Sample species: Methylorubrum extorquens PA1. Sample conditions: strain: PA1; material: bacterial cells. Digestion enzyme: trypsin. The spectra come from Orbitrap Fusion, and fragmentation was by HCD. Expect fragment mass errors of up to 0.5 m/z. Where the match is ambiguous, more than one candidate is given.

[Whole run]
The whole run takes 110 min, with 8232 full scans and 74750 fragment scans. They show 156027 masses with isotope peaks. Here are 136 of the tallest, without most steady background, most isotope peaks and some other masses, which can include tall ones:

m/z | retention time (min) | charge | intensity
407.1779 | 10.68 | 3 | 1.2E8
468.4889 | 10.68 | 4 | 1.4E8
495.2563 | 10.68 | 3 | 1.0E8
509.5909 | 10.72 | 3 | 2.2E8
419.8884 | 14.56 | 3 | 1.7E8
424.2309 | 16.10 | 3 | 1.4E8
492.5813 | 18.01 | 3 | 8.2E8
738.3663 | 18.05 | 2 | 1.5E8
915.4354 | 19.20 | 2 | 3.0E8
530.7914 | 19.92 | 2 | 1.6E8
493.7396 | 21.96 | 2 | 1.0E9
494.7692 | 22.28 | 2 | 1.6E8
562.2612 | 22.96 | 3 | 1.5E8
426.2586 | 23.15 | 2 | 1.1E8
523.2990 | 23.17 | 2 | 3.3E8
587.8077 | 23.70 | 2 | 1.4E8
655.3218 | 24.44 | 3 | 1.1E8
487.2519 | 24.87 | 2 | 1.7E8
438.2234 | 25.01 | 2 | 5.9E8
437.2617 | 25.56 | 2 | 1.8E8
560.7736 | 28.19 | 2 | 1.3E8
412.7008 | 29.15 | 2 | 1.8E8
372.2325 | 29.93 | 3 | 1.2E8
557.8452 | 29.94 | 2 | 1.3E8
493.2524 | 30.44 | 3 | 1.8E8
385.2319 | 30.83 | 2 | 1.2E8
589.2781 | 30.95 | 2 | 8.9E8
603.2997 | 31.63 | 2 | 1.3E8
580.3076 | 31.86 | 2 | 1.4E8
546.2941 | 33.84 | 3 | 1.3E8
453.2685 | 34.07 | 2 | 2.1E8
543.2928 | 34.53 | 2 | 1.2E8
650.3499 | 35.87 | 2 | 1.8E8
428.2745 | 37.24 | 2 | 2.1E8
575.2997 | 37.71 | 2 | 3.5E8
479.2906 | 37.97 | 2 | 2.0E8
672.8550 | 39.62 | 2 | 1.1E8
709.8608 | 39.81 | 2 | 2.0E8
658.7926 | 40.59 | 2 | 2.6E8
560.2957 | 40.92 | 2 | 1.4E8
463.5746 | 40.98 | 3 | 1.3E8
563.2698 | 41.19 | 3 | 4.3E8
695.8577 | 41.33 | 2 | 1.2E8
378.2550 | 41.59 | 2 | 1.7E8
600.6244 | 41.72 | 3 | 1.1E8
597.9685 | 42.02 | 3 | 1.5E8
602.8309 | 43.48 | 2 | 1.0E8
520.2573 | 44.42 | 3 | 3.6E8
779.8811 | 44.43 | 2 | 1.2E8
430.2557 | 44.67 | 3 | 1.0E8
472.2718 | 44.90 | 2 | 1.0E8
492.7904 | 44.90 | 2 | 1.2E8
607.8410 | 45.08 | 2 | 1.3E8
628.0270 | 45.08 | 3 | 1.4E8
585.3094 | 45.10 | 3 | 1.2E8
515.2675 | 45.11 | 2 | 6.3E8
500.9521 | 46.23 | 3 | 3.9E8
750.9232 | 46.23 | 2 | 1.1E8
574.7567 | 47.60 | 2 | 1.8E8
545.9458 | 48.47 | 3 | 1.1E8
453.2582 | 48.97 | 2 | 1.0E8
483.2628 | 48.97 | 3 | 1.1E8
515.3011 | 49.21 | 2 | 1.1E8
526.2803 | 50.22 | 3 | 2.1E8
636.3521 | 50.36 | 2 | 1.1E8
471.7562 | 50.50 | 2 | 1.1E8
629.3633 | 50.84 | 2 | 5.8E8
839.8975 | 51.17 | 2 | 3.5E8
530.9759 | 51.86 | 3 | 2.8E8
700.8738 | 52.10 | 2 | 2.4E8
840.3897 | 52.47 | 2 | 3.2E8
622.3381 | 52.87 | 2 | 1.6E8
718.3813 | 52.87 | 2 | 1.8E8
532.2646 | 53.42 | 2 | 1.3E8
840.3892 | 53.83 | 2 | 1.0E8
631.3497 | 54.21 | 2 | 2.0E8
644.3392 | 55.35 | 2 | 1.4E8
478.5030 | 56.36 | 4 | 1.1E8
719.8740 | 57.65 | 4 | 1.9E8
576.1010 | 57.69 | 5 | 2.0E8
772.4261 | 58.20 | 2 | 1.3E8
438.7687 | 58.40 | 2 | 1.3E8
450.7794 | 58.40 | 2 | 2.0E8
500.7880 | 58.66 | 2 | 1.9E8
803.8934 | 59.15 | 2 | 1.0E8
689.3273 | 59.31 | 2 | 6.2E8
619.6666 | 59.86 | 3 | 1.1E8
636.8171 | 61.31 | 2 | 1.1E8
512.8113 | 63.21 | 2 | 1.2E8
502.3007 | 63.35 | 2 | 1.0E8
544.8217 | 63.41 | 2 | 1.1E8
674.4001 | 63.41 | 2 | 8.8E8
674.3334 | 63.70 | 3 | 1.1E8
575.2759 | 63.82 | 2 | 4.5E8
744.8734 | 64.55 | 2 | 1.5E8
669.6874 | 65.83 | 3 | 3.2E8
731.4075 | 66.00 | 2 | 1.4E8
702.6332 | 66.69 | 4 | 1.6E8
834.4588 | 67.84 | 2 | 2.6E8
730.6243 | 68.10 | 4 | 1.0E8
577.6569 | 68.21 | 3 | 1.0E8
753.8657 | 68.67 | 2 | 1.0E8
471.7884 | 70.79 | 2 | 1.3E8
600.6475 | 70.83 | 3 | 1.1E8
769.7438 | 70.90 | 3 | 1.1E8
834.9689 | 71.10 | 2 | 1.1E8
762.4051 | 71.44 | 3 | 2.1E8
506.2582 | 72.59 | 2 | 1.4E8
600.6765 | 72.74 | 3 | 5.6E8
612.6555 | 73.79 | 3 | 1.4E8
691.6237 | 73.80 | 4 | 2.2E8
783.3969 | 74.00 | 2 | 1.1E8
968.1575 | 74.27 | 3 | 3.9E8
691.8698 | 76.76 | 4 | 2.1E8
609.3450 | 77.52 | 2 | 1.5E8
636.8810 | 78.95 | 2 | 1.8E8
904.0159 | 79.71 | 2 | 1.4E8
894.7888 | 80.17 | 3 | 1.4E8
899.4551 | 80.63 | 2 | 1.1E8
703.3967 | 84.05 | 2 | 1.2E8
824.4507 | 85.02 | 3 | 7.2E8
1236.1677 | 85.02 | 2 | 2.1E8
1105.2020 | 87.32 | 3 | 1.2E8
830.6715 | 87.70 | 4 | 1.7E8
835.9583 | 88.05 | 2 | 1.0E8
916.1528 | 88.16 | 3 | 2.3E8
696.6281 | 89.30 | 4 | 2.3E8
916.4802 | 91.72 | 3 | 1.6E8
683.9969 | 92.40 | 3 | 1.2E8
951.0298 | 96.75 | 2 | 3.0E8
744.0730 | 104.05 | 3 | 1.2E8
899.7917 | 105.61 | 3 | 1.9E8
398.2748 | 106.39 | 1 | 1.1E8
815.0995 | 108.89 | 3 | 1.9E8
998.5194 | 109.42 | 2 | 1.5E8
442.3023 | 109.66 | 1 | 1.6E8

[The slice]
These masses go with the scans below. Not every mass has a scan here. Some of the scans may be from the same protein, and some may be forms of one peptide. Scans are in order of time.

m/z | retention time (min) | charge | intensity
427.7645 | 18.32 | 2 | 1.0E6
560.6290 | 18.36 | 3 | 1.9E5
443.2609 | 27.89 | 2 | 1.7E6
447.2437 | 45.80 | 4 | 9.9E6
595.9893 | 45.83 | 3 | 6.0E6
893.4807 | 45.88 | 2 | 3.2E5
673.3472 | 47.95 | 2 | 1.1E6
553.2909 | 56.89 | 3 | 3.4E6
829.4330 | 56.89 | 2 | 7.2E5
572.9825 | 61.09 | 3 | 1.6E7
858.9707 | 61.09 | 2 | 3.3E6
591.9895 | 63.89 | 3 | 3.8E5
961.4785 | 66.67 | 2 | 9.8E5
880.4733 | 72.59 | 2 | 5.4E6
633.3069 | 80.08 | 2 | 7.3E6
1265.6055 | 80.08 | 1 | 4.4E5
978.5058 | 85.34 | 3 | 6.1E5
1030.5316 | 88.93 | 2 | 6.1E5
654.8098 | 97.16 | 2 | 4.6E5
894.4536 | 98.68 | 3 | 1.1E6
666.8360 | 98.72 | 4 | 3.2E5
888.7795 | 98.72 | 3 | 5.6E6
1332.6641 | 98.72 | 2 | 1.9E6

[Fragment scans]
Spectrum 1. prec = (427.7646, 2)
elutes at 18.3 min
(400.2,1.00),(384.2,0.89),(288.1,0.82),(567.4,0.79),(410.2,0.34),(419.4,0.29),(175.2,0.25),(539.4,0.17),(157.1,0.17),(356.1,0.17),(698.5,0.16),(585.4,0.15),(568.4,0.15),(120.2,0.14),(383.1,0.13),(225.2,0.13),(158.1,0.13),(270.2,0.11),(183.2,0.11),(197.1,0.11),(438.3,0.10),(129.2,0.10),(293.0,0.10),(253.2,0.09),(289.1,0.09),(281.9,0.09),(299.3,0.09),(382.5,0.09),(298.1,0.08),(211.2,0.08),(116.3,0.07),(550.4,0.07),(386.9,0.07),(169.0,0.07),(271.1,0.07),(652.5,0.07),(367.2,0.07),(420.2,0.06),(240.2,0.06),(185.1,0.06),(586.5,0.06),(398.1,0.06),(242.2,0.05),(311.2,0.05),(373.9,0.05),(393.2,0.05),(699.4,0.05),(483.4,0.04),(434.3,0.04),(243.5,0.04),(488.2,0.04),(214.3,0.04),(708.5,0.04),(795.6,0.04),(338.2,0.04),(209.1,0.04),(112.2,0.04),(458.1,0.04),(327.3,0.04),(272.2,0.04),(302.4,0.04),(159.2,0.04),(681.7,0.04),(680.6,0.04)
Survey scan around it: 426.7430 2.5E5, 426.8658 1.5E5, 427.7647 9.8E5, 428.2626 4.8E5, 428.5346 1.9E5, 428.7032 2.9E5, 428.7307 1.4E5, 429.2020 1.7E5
Explained peaks: 175.2 y1 +R, 288.1 y2 +I, 585.4 y5 +PAE, 698.5 y6 +L, 270.2 b2 +RL, 367.2 b3 +P, 438.3 b4 +A, 567.4 b5 +E, 157.1 y1-H2O, 400.2 y3-NH3, 253.2 b2-NH3, 550.4 b5-NH3, 129.2 a1, 242.2 a2, 539.4 a5, 652.5 a6, 586.5 y5 M+1, 699.4 y6 M+1
Putative IDs:
1) RLPAEIR | 99%

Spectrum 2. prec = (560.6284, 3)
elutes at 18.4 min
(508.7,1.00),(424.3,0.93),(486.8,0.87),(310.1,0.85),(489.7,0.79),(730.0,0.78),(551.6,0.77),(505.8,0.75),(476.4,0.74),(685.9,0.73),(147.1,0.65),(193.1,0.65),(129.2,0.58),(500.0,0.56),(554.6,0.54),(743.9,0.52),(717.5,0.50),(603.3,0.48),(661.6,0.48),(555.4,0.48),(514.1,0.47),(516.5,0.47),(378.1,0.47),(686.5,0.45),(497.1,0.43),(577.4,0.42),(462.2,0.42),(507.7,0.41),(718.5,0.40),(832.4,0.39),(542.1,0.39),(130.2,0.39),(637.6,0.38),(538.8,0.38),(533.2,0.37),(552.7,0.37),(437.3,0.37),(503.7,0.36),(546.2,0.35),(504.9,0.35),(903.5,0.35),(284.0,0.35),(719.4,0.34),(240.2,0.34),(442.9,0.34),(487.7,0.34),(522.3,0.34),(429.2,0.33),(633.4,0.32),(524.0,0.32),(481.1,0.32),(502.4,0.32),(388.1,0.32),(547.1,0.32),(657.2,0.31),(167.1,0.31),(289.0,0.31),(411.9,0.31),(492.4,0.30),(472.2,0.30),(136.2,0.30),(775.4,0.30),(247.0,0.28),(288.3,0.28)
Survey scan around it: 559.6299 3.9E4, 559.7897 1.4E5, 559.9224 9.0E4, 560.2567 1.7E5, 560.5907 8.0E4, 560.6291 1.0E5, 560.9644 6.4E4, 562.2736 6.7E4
Explained peaks: -
Putative IDs: unknown

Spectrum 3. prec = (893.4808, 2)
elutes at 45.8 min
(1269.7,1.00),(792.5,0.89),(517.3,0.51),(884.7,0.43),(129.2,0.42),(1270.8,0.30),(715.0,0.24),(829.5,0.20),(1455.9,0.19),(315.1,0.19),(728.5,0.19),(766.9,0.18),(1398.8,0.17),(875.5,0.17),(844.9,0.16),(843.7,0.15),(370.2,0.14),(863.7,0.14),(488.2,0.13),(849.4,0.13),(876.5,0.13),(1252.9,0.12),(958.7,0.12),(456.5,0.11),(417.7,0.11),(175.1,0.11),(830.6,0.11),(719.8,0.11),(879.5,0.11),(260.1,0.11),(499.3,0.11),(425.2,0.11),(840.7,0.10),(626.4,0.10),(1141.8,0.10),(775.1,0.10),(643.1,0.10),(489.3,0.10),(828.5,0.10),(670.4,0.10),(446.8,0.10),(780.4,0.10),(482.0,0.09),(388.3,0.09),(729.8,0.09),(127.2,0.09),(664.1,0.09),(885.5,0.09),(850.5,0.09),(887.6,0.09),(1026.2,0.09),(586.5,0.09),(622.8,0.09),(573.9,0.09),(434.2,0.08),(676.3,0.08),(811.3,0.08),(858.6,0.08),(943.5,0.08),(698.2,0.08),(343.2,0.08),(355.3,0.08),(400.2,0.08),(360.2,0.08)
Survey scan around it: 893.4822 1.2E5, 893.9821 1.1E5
Explained peaks: 488.2 y4, 843.7 y7 +ELI, 958.7 y8 +D, 1269.7 y11 +PTI, 1398.8 y12 +E, 1455.9 y13 +G, 728.5 y13++, 792.5 y14++ +K, 388.3 b4, 517.3 b5 +E, 828.5 b8 +PTI, 943.5 b9 +D, 129.2 y1-H2O, 400.2 y3-NH3, 370.2 b4-H2O, 499.3 b5-H2O, 698.2 b7-NH3, 175.1 a2, 360.2 a4, 586.5 a6, 884.7 precursor-H2O++, 1270.8 y11 M+1
Putative IDs:
1) AMKGEPTIDELIANRK | 99%

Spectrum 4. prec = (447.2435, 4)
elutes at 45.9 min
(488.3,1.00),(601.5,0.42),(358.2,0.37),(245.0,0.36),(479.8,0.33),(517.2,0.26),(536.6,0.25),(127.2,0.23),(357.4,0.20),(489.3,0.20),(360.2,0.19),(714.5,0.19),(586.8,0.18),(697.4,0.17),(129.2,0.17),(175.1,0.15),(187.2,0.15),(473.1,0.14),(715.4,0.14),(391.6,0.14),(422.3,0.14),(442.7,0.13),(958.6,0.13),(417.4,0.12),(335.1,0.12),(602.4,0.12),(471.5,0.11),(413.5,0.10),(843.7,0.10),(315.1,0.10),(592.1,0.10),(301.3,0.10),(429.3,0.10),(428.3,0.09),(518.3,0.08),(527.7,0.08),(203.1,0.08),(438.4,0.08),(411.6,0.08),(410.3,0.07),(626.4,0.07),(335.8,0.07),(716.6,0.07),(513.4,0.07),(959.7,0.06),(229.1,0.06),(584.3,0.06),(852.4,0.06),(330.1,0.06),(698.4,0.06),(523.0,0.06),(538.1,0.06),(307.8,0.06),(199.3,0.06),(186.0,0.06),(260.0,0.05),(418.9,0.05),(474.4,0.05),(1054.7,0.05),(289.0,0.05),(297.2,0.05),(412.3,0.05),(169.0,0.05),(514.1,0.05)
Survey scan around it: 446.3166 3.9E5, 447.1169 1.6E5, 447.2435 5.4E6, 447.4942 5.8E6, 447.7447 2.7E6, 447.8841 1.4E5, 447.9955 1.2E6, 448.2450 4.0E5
The same neutral mass as scan 3, in a different charge state and at about the same time. Shared peaks include that scan's b5, y4, y7 and y8.
Explained peaks: 417.4 y3 +NRK, 488.3 y4 +A, 245.0 y4++, 601.5 y5 +I, 301.3 y5++, 714.5 y6 +L, 843.7 y7 +E, 422.3 y7++, 958.6 y8 +D, 479.8 y8++, 586.8 y10++ +TI, 203.1 b2 +AM, 517.2 b5 +KGE, 307.8 b6++ +P, 129.2 y1-H2O, 626.4 y11-H2O++, 175.1 a2, 360.2 a4, 358.2 y9+++ or b7++, 536.6 y9++ or b10++, 697.4 b7-H2O or y6-NH3, 489.3 y4 M+1, 518.3 b5 M+1, 602.4 y5 M+1, 959.7 y8 M+1
Putative IDs:
1) AMKGEPTIDELIANRK | 99%

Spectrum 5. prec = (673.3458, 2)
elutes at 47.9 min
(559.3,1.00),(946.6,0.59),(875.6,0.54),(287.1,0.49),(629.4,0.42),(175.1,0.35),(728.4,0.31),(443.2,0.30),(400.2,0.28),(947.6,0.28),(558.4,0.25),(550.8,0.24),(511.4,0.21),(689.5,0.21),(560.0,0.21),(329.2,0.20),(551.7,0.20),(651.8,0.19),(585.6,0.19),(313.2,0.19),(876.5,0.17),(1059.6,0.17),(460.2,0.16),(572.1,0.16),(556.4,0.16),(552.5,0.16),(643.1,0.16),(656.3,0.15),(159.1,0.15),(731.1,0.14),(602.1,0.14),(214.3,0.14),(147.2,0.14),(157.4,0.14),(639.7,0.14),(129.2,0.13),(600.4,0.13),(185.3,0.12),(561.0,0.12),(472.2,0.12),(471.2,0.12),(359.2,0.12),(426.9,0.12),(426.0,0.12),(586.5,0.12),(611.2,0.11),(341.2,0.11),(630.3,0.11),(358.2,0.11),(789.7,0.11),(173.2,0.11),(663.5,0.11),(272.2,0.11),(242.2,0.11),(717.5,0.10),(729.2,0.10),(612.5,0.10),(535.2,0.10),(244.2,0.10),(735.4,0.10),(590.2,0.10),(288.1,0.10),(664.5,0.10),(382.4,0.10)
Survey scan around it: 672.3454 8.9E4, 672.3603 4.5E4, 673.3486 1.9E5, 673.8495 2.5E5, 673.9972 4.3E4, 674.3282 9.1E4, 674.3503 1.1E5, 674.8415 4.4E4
Explained peaks: 175.1 y1 +R, 329.2 y3 +PG, 443.2 y4 +N, 558.4 y5 +D, 629.4 y6 +A, 728.4 y7 +V, 875.6 y8 +F, 946.6 y9 +A, 1059.6 y10 +I, 159.1 b2 +SA, 287.1 b3 +Q, 400.2 b4 +I, 471.2 b5 +A, 717.5 b7 +FV, 600.4 b6-H2O, 630.3 y6 M+1, 729.2 y7 M+1, 876.5 y8 M+1, 947.6 y9 M+1
Putative IDs:
1) SAQIAFVADNPGR | 99%

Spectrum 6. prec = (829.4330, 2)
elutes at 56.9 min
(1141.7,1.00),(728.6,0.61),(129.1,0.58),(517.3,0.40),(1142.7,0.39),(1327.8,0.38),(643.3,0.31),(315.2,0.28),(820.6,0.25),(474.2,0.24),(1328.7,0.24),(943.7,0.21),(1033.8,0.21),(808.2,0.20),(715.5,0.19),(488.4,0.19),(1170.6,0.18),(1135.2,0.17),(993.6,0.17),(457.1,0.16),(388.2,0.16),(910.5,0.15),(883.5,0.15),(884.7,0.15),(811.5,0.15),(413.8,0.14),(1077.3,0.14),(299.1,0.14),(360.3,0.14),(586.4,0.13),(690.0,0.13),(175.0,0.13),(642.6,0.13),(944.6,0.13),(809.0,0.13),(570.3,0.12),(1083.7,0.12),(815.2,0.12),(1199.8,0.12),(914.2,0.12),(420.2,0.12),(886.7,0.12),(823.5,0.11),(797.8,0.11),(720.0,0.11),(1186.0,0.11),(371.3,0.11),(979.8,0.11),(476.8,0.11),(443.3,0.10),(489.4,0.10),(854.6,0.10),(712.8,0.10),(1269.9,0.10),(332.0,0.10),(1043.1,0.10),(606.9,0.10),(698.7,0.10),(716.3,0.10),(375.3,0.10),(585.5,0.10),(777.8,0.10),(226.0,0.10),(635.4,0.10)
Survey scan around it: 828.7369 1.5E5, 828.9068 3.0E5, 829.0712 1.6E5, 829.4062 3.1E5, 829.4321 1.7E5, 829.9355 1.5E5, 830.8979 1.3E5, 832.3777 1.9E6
Against scan 4, the neutral mass is about 128.09 Da lighter. The peaks in common include that scan's b5. Shifted by that mass: scan 4's y4 to 360.3 (y3 here), y6 to 586.4 (y5 here).
Explained peaks: 360.3 y3 +ANR, 586.4 y5 +LI, 1141.7 y10, 1327.8 y12 +GE, 728.6 y13++ +K, 388.2 b4, 517.3 b5 +E, 371.3 b4-NH3, 811.5 b8-NH3, 715.5 y6 or b7, 943.7 y8 or b9, 820.6 precursor-H2O++, 1142.7 y10 M+1, 1328.7 y12 M+1
Putative IDs:
1) AMKGEPTIDELIANR | 99%

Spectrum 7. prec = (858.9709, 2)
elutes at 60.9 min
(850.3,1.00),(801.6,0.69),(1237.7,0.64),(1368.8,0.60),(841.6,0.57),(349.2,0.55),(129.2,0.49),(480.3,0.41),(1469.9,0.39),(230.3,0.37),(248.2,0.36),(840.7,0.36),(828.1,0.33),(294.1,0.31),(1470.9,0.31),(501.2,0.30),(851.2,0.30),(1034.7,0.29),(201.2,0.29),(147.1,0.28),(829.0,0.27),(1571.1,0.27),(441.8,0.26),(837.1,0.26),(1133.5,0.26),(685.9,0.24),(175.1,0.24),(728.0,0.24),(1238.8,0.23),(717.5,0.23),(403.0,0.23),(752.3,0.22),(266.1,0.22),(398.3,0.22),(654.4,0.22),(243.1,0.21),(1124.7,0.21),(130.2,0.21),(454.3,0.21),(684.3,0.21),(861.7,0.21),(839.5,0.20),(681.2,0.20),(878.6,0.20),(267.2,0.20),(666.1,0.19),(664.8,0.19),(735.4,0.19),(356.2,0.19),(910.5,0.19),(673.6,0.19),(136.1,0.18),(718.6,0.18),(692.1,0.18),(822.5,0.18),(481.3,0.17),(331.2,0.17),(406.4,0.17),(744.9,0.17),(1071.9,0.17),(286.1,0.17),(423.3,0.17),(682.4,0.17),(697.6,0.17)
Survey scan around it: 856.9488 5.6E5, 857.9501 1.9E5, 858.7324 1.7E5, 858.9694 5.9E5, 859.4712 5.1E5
Explained peaks: 147.1 y1 +K, 248.2 y2 +T, 349.2 y3 +T, 480.3 y4 +M, 878.6 y8, 1034.7 y9 +R, 1133.5 y10 +V, 744.9 y13++ +NQL, 801.6 y14++ +L, 839.5 b7, 1124.7 b10 +PST, 1237.7 b11 +I, 1368.8 b12 +M, 1469.9 b13 +T, 129.2 y1-H2O, 331.2 y3-H2O, 454.3 b4-NH3, 822.5 b7-NH3, 201.2 a2, 850.3 precursor-H2O++, 481.3 y4 M+1, 1238.8 b11 M+1, 1470.9 b13 M+1
Putative IDs:
1) DLNQLVRPSTIMTTK | 99%

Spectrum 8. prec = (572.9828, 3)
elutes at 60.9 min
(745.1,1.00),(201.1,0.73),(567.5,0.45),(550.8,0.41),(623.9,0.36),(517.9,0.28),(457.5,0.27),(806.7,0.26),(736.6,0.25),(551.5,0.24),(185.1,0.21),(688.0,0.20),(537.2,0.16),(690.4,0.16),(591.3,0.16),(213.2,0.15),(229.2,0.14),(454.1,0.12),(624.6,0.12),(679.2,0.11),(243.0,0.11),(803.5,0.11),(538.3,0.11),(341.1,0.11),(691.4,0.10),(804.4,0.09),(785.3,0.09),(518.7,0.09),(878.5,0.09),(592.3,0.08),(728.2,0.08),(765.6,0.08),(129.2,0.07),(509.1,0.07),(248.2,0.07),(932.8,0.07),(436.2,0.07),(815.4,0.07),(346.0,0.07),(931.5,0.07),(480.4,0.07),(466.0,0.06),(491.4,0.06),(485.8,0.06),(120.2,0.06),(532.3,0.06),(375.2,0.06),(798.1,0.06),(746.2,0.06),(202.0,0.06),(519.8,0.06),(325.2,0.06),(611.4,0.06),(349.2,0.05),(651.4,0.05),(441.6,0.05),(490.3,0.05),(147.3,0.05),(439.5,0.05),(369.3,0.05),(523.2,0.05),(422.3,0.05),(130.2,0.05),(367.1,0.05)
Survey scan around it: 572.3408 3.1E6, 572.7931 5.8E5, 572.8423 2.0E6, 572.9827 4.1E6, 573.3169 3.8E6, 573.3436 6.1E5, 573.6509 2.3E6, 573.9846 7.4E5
Same neutral mass as scan 7, in a different charge state and at about the same time. The peaks in common include scan 7's y1, y2, y3, y4, y8 and y13++.
Explained peaks: 147.3 y1 +K, 248.2 y2 +T, 349.2 y3 +T, 480.4 y4 +M, 878.5 y8, 517.9 y9++ +R, 623.9 y11++ +LV, 688.0 y12++ +Q, 745.1 y13++ +N, 229.2 b2 +DL, 325.2 b3-H2O, 201.1 a2
Putative IDs:
1) DLNQLVRPSTIMTTK | 99%

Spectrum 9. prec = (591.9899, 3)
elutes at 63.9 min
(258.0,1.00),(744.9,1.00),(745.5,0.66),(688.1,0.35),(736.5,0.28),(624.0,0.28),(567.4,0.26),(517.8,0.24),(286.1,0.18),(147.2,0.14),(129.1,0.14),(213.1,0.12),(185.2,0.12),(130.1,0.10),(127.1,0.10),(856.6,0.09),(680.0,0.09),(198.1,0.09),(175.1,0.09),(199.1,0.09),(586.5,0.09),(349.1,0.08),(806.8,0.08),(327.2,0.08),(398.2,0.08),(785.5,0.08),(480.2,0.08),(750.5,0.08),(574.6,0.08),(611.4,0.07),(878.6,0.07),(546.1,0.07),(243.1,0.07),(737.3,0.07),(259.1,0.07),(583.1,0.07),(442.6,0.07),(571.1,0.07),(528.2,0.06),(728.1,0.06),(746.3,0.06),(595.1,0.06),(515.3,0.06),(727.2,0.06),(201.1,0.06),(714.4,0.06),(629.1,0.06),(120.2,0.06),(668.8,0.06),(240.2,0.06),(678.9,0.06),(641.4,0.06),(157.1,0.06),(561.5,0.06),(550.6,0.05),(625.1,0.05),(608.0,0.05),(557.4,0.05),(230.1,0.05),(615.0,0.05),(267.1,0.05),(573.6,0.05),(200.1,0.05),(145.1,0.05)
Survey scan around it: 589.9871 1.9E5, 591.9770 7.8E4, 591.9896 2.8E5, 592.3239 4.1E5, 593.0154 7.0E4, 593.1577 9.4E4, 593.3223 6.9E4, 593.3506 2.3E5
Relative to scan 7, the neutral mass is about 57.02 Da heavier. The peaks in common include that scan's y1, y3, y4 and y13++.
Explained peaks: 147.2 y1 +K, 349.1 y3 +TT, 175.1 y3++, 480.2 y4 +M, 517.8 y9++, 567.4 y10++ +V, 624.0 y11++ +L, 688.1 y12++ +Q, 744.9 y13++ +N, 286.1 b2 +[Carbamidomethyl]-DL, 528.2 b4 +NQ, 641.4 b5 +L, 129.1 y1-H2O, 145.1 a1, 258.0 a2
Putative IDs:
1) [Carbamidomethyl]-DLNQLVRPSTIMTTK | 70%

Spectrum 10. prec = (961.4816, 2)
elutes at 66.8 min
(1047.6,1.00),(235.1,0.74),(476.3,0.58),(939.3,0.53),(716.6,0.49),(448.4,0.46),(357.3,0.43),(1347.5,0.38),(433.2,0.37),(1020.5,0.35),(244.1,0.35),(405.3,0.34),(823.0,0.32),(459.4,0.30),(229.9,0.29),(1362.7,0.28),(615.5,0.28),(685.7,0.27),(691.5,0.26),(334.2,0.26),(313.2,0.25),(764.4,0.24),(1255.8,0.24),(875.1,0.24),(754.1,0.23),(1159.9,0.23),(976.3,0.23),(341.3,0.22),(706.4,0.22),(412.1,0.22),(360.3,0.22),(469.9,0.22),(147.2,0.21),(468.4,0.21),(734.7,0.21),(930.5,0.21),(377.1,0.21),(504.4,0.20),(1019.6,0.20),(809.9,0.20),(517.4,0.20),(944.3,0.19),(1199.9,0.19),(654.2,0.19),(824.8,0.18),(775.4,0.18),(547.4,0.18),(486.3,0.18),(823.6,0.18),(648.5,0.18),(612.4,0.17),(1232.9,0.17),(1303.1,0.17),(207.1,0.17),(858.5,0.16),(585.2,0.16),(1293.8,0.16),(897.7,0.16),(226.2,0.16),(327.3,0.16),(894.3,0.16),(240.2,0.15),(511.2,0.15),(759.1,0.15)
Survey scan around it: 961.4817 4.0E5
Explained peaks: 147.2 y1 +K, 357.3 y3 +PL, 486.3 y4 +E, 1047.6 y9, 1347.5 y12 +DGQ, 235.1 b2 +AY, 334.2 b3 +V, 405.3 b4 +A, 476.3 b5 +A, 468.4 y4-H2O, 207.1 a2, 448.4 a5, 547.4 a6
Putative IDs:
1) AYVAAVDGQPTDTFEPLK | 98%

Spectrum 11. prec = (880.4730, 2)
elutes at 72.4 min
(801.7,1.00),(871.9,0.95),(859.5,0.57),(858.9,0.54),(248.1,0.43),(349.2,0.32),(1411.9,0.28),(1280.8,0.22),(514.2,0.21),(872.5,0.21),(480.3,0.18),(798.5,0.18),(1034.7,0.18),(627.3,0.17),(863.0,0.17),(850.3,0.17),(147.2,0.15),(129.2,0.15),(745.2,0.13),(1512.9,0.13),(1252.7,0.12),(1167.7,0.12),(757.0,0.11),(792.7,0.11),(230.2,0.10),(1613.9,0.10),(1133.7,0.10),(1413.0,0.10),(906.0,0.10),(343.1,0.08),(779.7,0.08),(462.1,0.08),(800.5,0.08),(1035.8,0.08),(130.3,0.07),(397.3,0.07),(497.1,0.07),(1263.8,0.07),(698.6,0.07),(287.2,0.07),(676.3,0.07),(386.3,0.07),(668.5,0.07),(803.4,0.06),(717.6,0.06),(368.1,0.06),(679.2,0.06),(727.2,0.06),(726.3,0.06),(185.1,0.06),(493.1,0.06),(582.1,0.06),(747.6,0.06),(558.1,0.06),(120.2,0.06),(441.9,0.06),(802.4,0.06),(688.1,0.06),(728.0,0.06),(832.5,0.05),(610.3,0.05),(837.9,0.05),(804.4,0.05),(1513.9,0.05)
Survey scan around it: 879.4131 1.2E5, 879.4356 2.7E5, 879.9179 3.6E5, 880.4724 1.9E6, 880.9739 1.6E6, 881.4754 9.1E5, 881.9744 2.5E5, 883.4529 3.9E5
Explained peaks: 147.2 y1 +K, 248.1 y2 +T, 349.2 y3 +T, 480.3 y4 +M, 1034.7 y9, 1133.7 y10 +V, 688.1 y12++ +QL, 745.2 y13++ +N, 801.7 y14++ +L, 386.3 b3 +[Carbamyl]-DLN, 514.2 b4 +Q, 627.3 b5 +L, 726.3 b6 +V, 441.9 b7++ +R, 1167.7 b10 +PST, 1280.8 b11 +I, 1411.9 b12 +M, 1512.9 b13 +T, 757.0 b13++, 1613.9 b14 +T, 129.2 y1-H2O, 230.2 y2-H2O, 792.7 y14-H2O++, 368.1 b3-H2O, 497.1 b4-NH3, 610.3 b5-NH3, 1263.8 b11-NH3, 798.5 b14-H2O++, 1252.7 a11, 871.9 precursor-H2O++, 1035.8 y9 M+1, 1413.0 b12 M+1, 1513.9 b13 M+1
Putative IDs:
1) [Carbamyl]-DLNQLVRPSTIMTTK | 40%

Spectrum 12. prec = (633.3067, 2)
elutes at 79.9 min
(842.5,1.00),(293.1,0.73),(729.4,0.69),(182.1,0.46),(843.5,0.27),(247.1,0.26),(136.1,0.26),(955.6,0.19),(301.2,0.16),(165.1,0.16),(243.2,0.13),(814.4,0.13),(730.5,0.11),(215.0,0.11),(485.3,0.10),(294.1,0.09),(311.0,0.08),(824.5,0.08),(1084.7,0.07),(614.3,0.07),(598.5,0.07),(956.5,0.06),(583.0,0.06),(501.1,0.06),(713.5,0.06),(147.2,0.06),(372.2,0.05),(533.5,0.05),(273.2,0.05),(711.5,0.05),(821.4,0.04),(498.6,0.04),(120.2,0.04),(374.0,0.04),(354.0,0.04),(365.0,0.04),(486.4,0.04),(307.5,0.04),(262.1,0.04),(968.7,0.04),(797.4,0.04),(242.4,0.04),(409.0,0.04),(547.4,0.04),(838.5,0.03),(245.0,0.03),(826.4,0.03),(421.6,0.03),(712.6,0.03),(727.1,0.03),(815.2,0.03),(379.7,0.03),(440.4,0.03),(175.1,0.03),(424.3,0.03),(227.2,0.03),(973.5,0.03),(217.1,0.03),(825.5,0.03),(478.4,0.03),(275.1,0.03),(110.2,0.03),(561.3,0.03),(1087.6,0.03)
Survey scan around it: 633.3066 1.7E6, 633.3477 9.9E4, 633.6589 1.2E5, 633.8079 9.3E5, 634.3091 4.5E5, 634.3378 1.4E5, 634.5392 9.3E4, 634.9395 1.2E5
Explained peaks: 182.1 y1 +Y, 424.3 y3 +IE, 301.2 b2 +HY, 372.2 b3 +A, 485.3 b4 +L, 614.3 b5 +E, 729.4 b6 +D, 842.5 b7 +I, 955.6 b8 +I, 1084.7 b9 +E, 165.1 y1-NH3, 293.1 y2-H2O, 824.5 b7-H2O, 273.2 a2, 814.4 a7, 136.1 imm. Y, 486.4 b4 M+1, 730.5 b6 M+1, 825.5 b7-H2O M+1, 843.5 b7 M+1, 956.5 b8 M+1
Putative IDs:
1) HYALEDIIEY | 99%

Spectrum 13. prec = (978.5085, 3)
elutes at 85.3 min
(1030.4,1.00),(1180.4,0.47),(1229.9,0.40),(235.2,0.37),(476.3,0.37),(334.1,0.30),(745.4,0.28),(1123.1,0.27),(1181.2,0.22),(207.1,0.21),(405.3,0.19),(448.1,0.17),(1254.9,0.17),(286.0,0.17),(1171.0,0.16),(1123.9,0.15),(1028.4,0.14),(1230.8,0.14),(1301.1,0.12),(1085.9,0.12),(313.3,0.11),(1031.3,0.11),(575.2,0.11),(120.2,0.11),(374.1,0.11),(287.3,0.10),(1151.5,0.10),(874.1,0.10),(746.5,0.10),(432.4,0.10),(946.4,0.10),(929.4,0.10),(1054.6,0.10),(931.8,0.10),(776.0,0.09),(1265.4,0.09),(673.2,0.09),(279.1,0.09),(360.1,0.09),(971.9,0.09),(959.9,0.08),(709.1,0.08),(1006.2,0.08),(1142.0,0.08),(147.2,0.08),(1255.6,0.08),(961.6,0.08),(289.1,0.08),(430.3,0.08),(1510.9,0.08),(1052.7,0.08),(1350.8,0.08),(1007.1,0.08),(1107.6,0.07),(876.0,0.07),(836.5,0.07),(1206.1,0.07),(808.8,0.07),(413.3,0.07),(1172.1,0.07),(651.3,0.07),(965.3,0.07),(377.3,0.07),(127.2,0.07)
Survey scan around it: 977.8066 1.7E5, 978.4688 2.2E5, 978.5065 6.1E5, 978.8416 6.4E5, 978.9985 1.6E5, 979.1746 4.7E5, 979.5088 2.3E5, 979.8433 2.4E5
Compared with scan 10, the neutral mass is about 1011.56 Da heavier. Recurring here: scan 10's b2, b3, b4 and b5.
Explained peaks: 430.3 y4, 745.4 y7 +PFA, 1180.4 y22++, 1229.9 y23++ +V, 1265.4 y24++ +A, 235.2 b2 +AY, 334.1 b3 +V, 405.3 b4 +A, 476.3 b5 +A, 575.2 b6 +V, 413.3 y4-NH3, 207.1 a2, 377.3 a4, 1030.4 y19++ or y10, 1301.1 b25++ or y25++, 120.2 imm. F, 746.5 y7 M+1
Putative IDs:
1) AYVAAVDGQPTDTFEPLKATLPFAPGTR | 90%

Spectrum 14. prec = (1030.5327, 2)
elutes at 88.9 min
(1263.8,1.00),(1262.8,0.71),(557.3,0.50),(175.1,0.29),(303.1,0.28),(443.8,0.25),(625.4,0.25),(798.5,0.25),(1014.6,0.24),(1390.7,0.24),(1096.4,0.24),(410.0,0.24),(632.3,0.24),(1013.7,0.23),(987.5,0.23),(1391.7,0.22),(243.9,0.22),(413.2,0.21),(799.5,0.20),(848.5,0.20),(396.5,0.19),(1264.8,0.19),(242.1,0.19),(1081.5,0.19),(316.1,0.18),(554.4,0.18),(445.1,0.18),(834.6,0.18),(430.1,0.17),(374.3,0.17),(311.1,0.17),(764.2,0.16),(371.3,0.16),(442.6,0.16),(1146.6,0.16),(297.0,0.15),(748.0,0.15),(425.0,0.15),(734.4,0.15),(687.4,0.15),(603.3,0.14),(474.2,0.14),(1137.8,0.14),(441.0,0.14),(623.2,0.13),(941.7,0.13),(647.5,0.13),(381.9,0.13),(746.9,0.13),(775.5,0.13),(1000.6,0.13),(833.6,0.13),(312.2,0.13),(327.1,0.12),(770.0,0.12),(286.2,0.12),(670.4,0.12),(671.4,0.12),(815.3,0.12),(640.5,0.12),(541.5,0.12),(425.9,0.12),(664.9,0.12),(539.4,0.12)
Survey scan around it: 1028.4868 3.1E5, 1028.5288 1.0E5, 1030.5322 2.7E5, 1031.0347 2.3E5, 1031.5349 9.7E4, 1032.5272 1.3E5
Explained peaks: 175.1 y1 +R, 303.1 y3 +AG, 374.3 y4 +A, 734.4 y8, 1262.8 y13, 1390.7 y14 +Q, 557.3 b6, 670.4 b7 +L, 798.5 b8 +Q, 286.2 y3-NH3, 1081.5 b11-H2O, 1014.6 a10, 1391.7 y14 M+1
Putative IDs:
1) LDEAGALQPFGQVAFAAAAGR | 90%

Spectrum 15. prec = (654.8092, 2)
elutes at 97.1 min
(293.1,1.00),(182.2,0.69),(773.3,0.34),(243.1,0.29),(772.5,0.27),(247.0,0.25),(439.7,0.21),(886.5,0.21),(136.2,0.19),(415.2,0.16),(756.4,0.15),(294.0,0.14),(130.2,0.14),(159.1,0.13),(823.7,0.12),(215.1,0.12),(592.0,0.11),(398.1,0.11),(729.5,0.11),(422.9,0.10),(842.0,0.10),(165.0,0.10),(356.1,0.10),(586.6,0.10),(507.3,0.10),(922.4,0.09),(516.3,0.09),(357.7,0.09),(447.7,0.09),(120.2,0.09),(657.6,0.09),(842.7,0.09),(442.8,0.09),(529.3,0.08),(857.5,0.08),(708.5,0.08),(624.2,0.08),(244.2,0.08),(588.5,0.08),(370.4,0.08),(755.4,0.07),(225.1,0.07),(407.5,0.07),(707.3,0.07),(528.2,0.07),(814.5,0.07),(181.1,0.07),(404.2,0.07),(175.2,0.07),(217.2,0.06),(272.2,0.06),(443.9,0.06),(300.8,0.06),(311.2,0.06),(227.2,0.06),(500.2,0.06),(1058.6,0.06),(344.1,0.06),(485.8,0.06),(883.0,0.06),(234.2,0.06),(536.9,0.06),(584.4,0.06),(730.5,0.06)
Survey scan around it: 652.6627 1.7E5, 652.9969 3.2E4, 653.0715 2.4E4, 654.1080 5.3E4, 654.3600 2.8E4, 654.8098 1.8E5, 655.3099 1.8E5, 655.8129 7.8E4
Compared with scan 12, the neutral mass is about 43.01 Da heavier. Recurring here: scan 12's y1. Moved by the same mass: that scan's b2 to 344.1, b3 to 415.2, b4 to 528.2, b5 to 657.6, b6 to 772.5.
Explained peaks: 182.2 y1 +Y, 311.2 y2 +E, 181.1 b1 +[Carbamyl]-H, 344.1 b2 +Y, 415.2 b3 +A, 528.2 b4 +L, 657.6 b5 +E, 772.5 b6 +D, 293.1 y2-H2O, 136.2 imm. Y
Putative IDs:
1) [Carbamyl]-HYALEDIIEY | 90%

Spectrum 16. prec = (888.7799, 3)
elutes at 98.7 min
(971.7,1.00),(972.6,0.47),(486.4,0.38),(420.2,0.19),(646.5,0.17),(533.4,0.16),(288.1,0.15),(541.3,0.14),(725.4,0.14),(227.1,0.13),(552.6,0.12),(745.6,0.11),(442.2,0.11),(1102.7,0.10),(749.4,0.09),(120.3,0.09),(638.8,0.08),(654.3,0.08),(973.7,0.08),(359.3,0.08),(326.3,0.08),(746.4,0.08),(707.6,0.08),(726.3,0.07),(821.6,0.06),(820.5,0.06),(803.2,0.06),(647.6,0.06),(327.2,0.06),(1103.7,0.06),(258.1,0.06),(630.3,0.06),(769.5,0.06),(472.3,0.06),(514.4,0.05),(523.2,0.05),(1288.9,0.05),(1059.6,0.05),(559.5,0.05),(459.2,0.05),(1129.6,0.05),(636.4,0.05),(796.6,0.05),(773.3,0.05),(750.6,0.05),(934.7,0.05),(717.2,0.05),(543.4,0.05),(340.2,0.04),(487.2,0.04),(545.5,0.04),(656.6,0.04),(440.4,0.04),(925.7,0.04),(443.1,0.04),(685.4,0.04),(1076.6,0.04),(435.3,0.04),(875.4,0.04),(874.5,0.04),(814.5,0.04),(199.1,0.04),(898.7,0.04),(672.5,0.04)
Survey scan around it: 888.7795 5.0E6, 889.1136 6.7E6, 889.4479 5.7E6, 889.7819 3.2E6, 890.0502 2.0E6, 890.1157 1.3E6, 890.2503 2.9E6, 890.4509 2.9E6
Explained peaks: 420.2 y4, 533.4 y5 +I, 646.5 y6 +L, 745.6 y7 +V, 874.5 y8 +E, 971.7 y9 +P, 486.4 y9++, 1102.7 y10 +M, 1288.9 y12 +DA, 288.1 b3 +TGE, 359.3 b4 +A, 559.5 b6 +TV, 672.5 b7 +L, 814.5 b9 +AA, 638.8 b13++, 442.2 b5-H2O, 541.3 b6-H2O, 725.4 b8-H2O, 120.3 imm. F, 443.1 b5-H2O M+1, 647.6 y6 M+1, 726.3 b8-H2O M+1, 972.6 y9 M+1, 1103.7 y10 M+1
Putative IDs:
1) TGEATVLAAEGQFTDAMPEVLIGSTR | 99%

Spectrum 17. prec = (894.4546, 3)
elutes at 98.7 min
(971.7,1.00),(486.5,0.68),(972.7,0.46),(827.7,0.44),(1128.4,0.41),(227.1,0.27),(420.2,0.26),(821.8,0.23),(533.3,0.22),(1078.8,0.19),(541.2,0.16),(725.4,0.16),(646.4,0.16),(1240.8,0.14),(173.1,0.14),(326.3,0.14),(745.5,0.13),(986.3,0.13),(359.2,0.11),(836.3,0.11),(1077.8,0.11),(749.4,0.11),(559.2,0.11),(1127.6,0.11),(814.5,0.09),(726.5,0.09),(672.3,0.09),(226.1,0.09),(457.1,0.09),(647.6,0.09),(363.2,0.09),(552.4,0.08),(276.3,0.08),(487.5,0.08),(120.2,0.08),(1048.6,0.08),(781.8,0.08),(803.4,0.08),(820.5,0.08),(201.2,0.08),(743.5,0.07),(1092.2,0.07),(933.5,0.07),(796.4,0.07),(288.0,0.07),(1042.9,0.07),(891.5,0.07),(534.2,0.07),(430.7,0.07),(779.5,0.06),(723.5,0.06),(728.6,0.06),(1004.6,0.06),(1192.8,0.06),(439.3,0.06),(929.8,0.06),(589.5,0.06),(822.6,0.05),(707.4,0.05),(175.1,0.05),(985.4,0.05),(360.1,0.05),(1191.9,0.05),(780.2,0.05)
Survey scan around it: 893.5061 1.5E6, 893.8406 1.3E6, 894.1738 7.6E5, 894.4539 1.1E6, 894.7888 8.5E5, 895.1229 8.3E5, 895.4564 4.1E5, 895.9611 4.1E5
Explained peaks: 175.1 y1 +R, 363.2 y3 +ST, 420.2 y4 +G, 533.3 y5 +I, 646.4 y6 +L, 745.5 y7 +V, 971.7 y9 +PE, 486.5 y9++, 288.0 b3 +TGE, 359.2 b4 +A, 559.2 b6 +TV, 672.3 b7 +L, 743.5 b8 +A, 814.5 b9 +A, 1128.4 b12 +EGQ, 541.2 b6-H2O, 725.4 b8-H2O, 796.4 b9-H2O, 534.2 y5 M+1, 647.6 y6 M+1, 726.5 b8-H2O M+1, 972.7 y9 M+1
Putative IDs:
1) TGEATVLAAEGQFTDAM[Oxidation]PEVLIGSTR selected as M+1 | 90%

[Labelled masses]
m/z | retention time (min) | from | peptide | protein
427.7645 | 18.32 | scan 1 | RLPAEIR | Multicopper oxidase (A0A2N9ARV6)
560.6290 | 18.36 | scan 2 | unknown | -
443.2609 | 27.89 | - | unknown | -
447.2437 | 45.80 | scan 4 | AMKGEPTIDELIANRK | fae
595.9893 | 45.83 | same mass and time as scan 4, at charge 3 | AMKGEPTIDELIANRK | fae
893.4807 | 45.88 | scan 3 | AMKGEPTIDELIANRK | fae
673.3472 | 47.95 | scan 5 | SAQIAFVADNPGR | Multicopper oxidase (A0A2N9ARV6)
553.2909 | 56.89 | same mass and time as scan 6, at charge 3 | AMKGEPTIDELIANR | fae
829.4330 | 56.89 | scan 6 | AMKGEPTIDELIANR | fae
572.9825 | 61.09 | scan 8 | DLNQLVRPSTIMTTK | fae
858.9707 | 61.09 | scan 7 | DLNQLVRPSTIMTTK | fae
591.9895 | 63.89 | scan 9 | [Carbamidomethyl]-DLNQLVRPSTIMTTK (uncertain) | fae, if the peptide is right
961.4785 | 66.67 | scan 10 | AYVAAVDGQPTDTFEPLK | Multicopper oxidase (A0A2N9ARV6)
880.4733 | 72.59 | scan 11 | [Carbamyl]-DLNQLVRPSTIMTTK (only a guess) | fae, if the peptide is right
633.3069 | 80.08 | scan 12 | HYALEDIIEY | fae
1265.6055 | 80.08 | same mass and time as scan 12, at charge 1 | HYALEDIIEY | fae
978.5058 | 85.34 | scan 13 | AYVAAVDGQPTDTFEPLKATLPFAPGTR | Multicopper oxidase (A0A2N9ARV6)
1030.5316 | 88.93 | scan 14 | LDEAGALQPFGQVAFAAAAGR | Multicopper oxidase (A0A2N9ARV6)
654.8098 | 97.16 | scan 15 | [Carbamyl]-HYALEDIIEY | fae
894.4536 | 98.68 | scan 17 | TGEATVLAAEGQFTDAM[Oxidation]PEVLIGSTR selected as M+1 | fae
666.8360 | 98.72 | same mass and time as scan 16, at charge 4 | TGEATVLAAEGQFTDAMPEVLIGSTR | fae
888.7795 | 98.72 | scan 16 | TGEATVLAAEGQFTDAMPEVLIGSTR | fae
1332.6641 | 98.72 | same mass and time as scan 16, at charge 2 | TGEATVLAAEGQFTDAMPEVLIGSTR | fae

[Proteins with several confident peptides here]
- Scans 1, 5, 10, 13 and 14: 5 peptides of Multicopper oxidase (TK0001_3447, A0A2N9ARV6, Methylorubrum extorquens). These scans cover residues 188-208, 254-281, 334-340 and 445-457 of its 479 residues.
- Scans 3, 4, 6, 7, 8, 12, 15, 16 and 17: 5 peptides of Formaldehyde activating enzyme homolog (fae, A0A2N9AUZ8, Methylorubrum extorquens). These scans cover residues 11-36, 61-75, 154-169 and 173-182 of its 182 residues. Scans 9 and 11 may belong here too.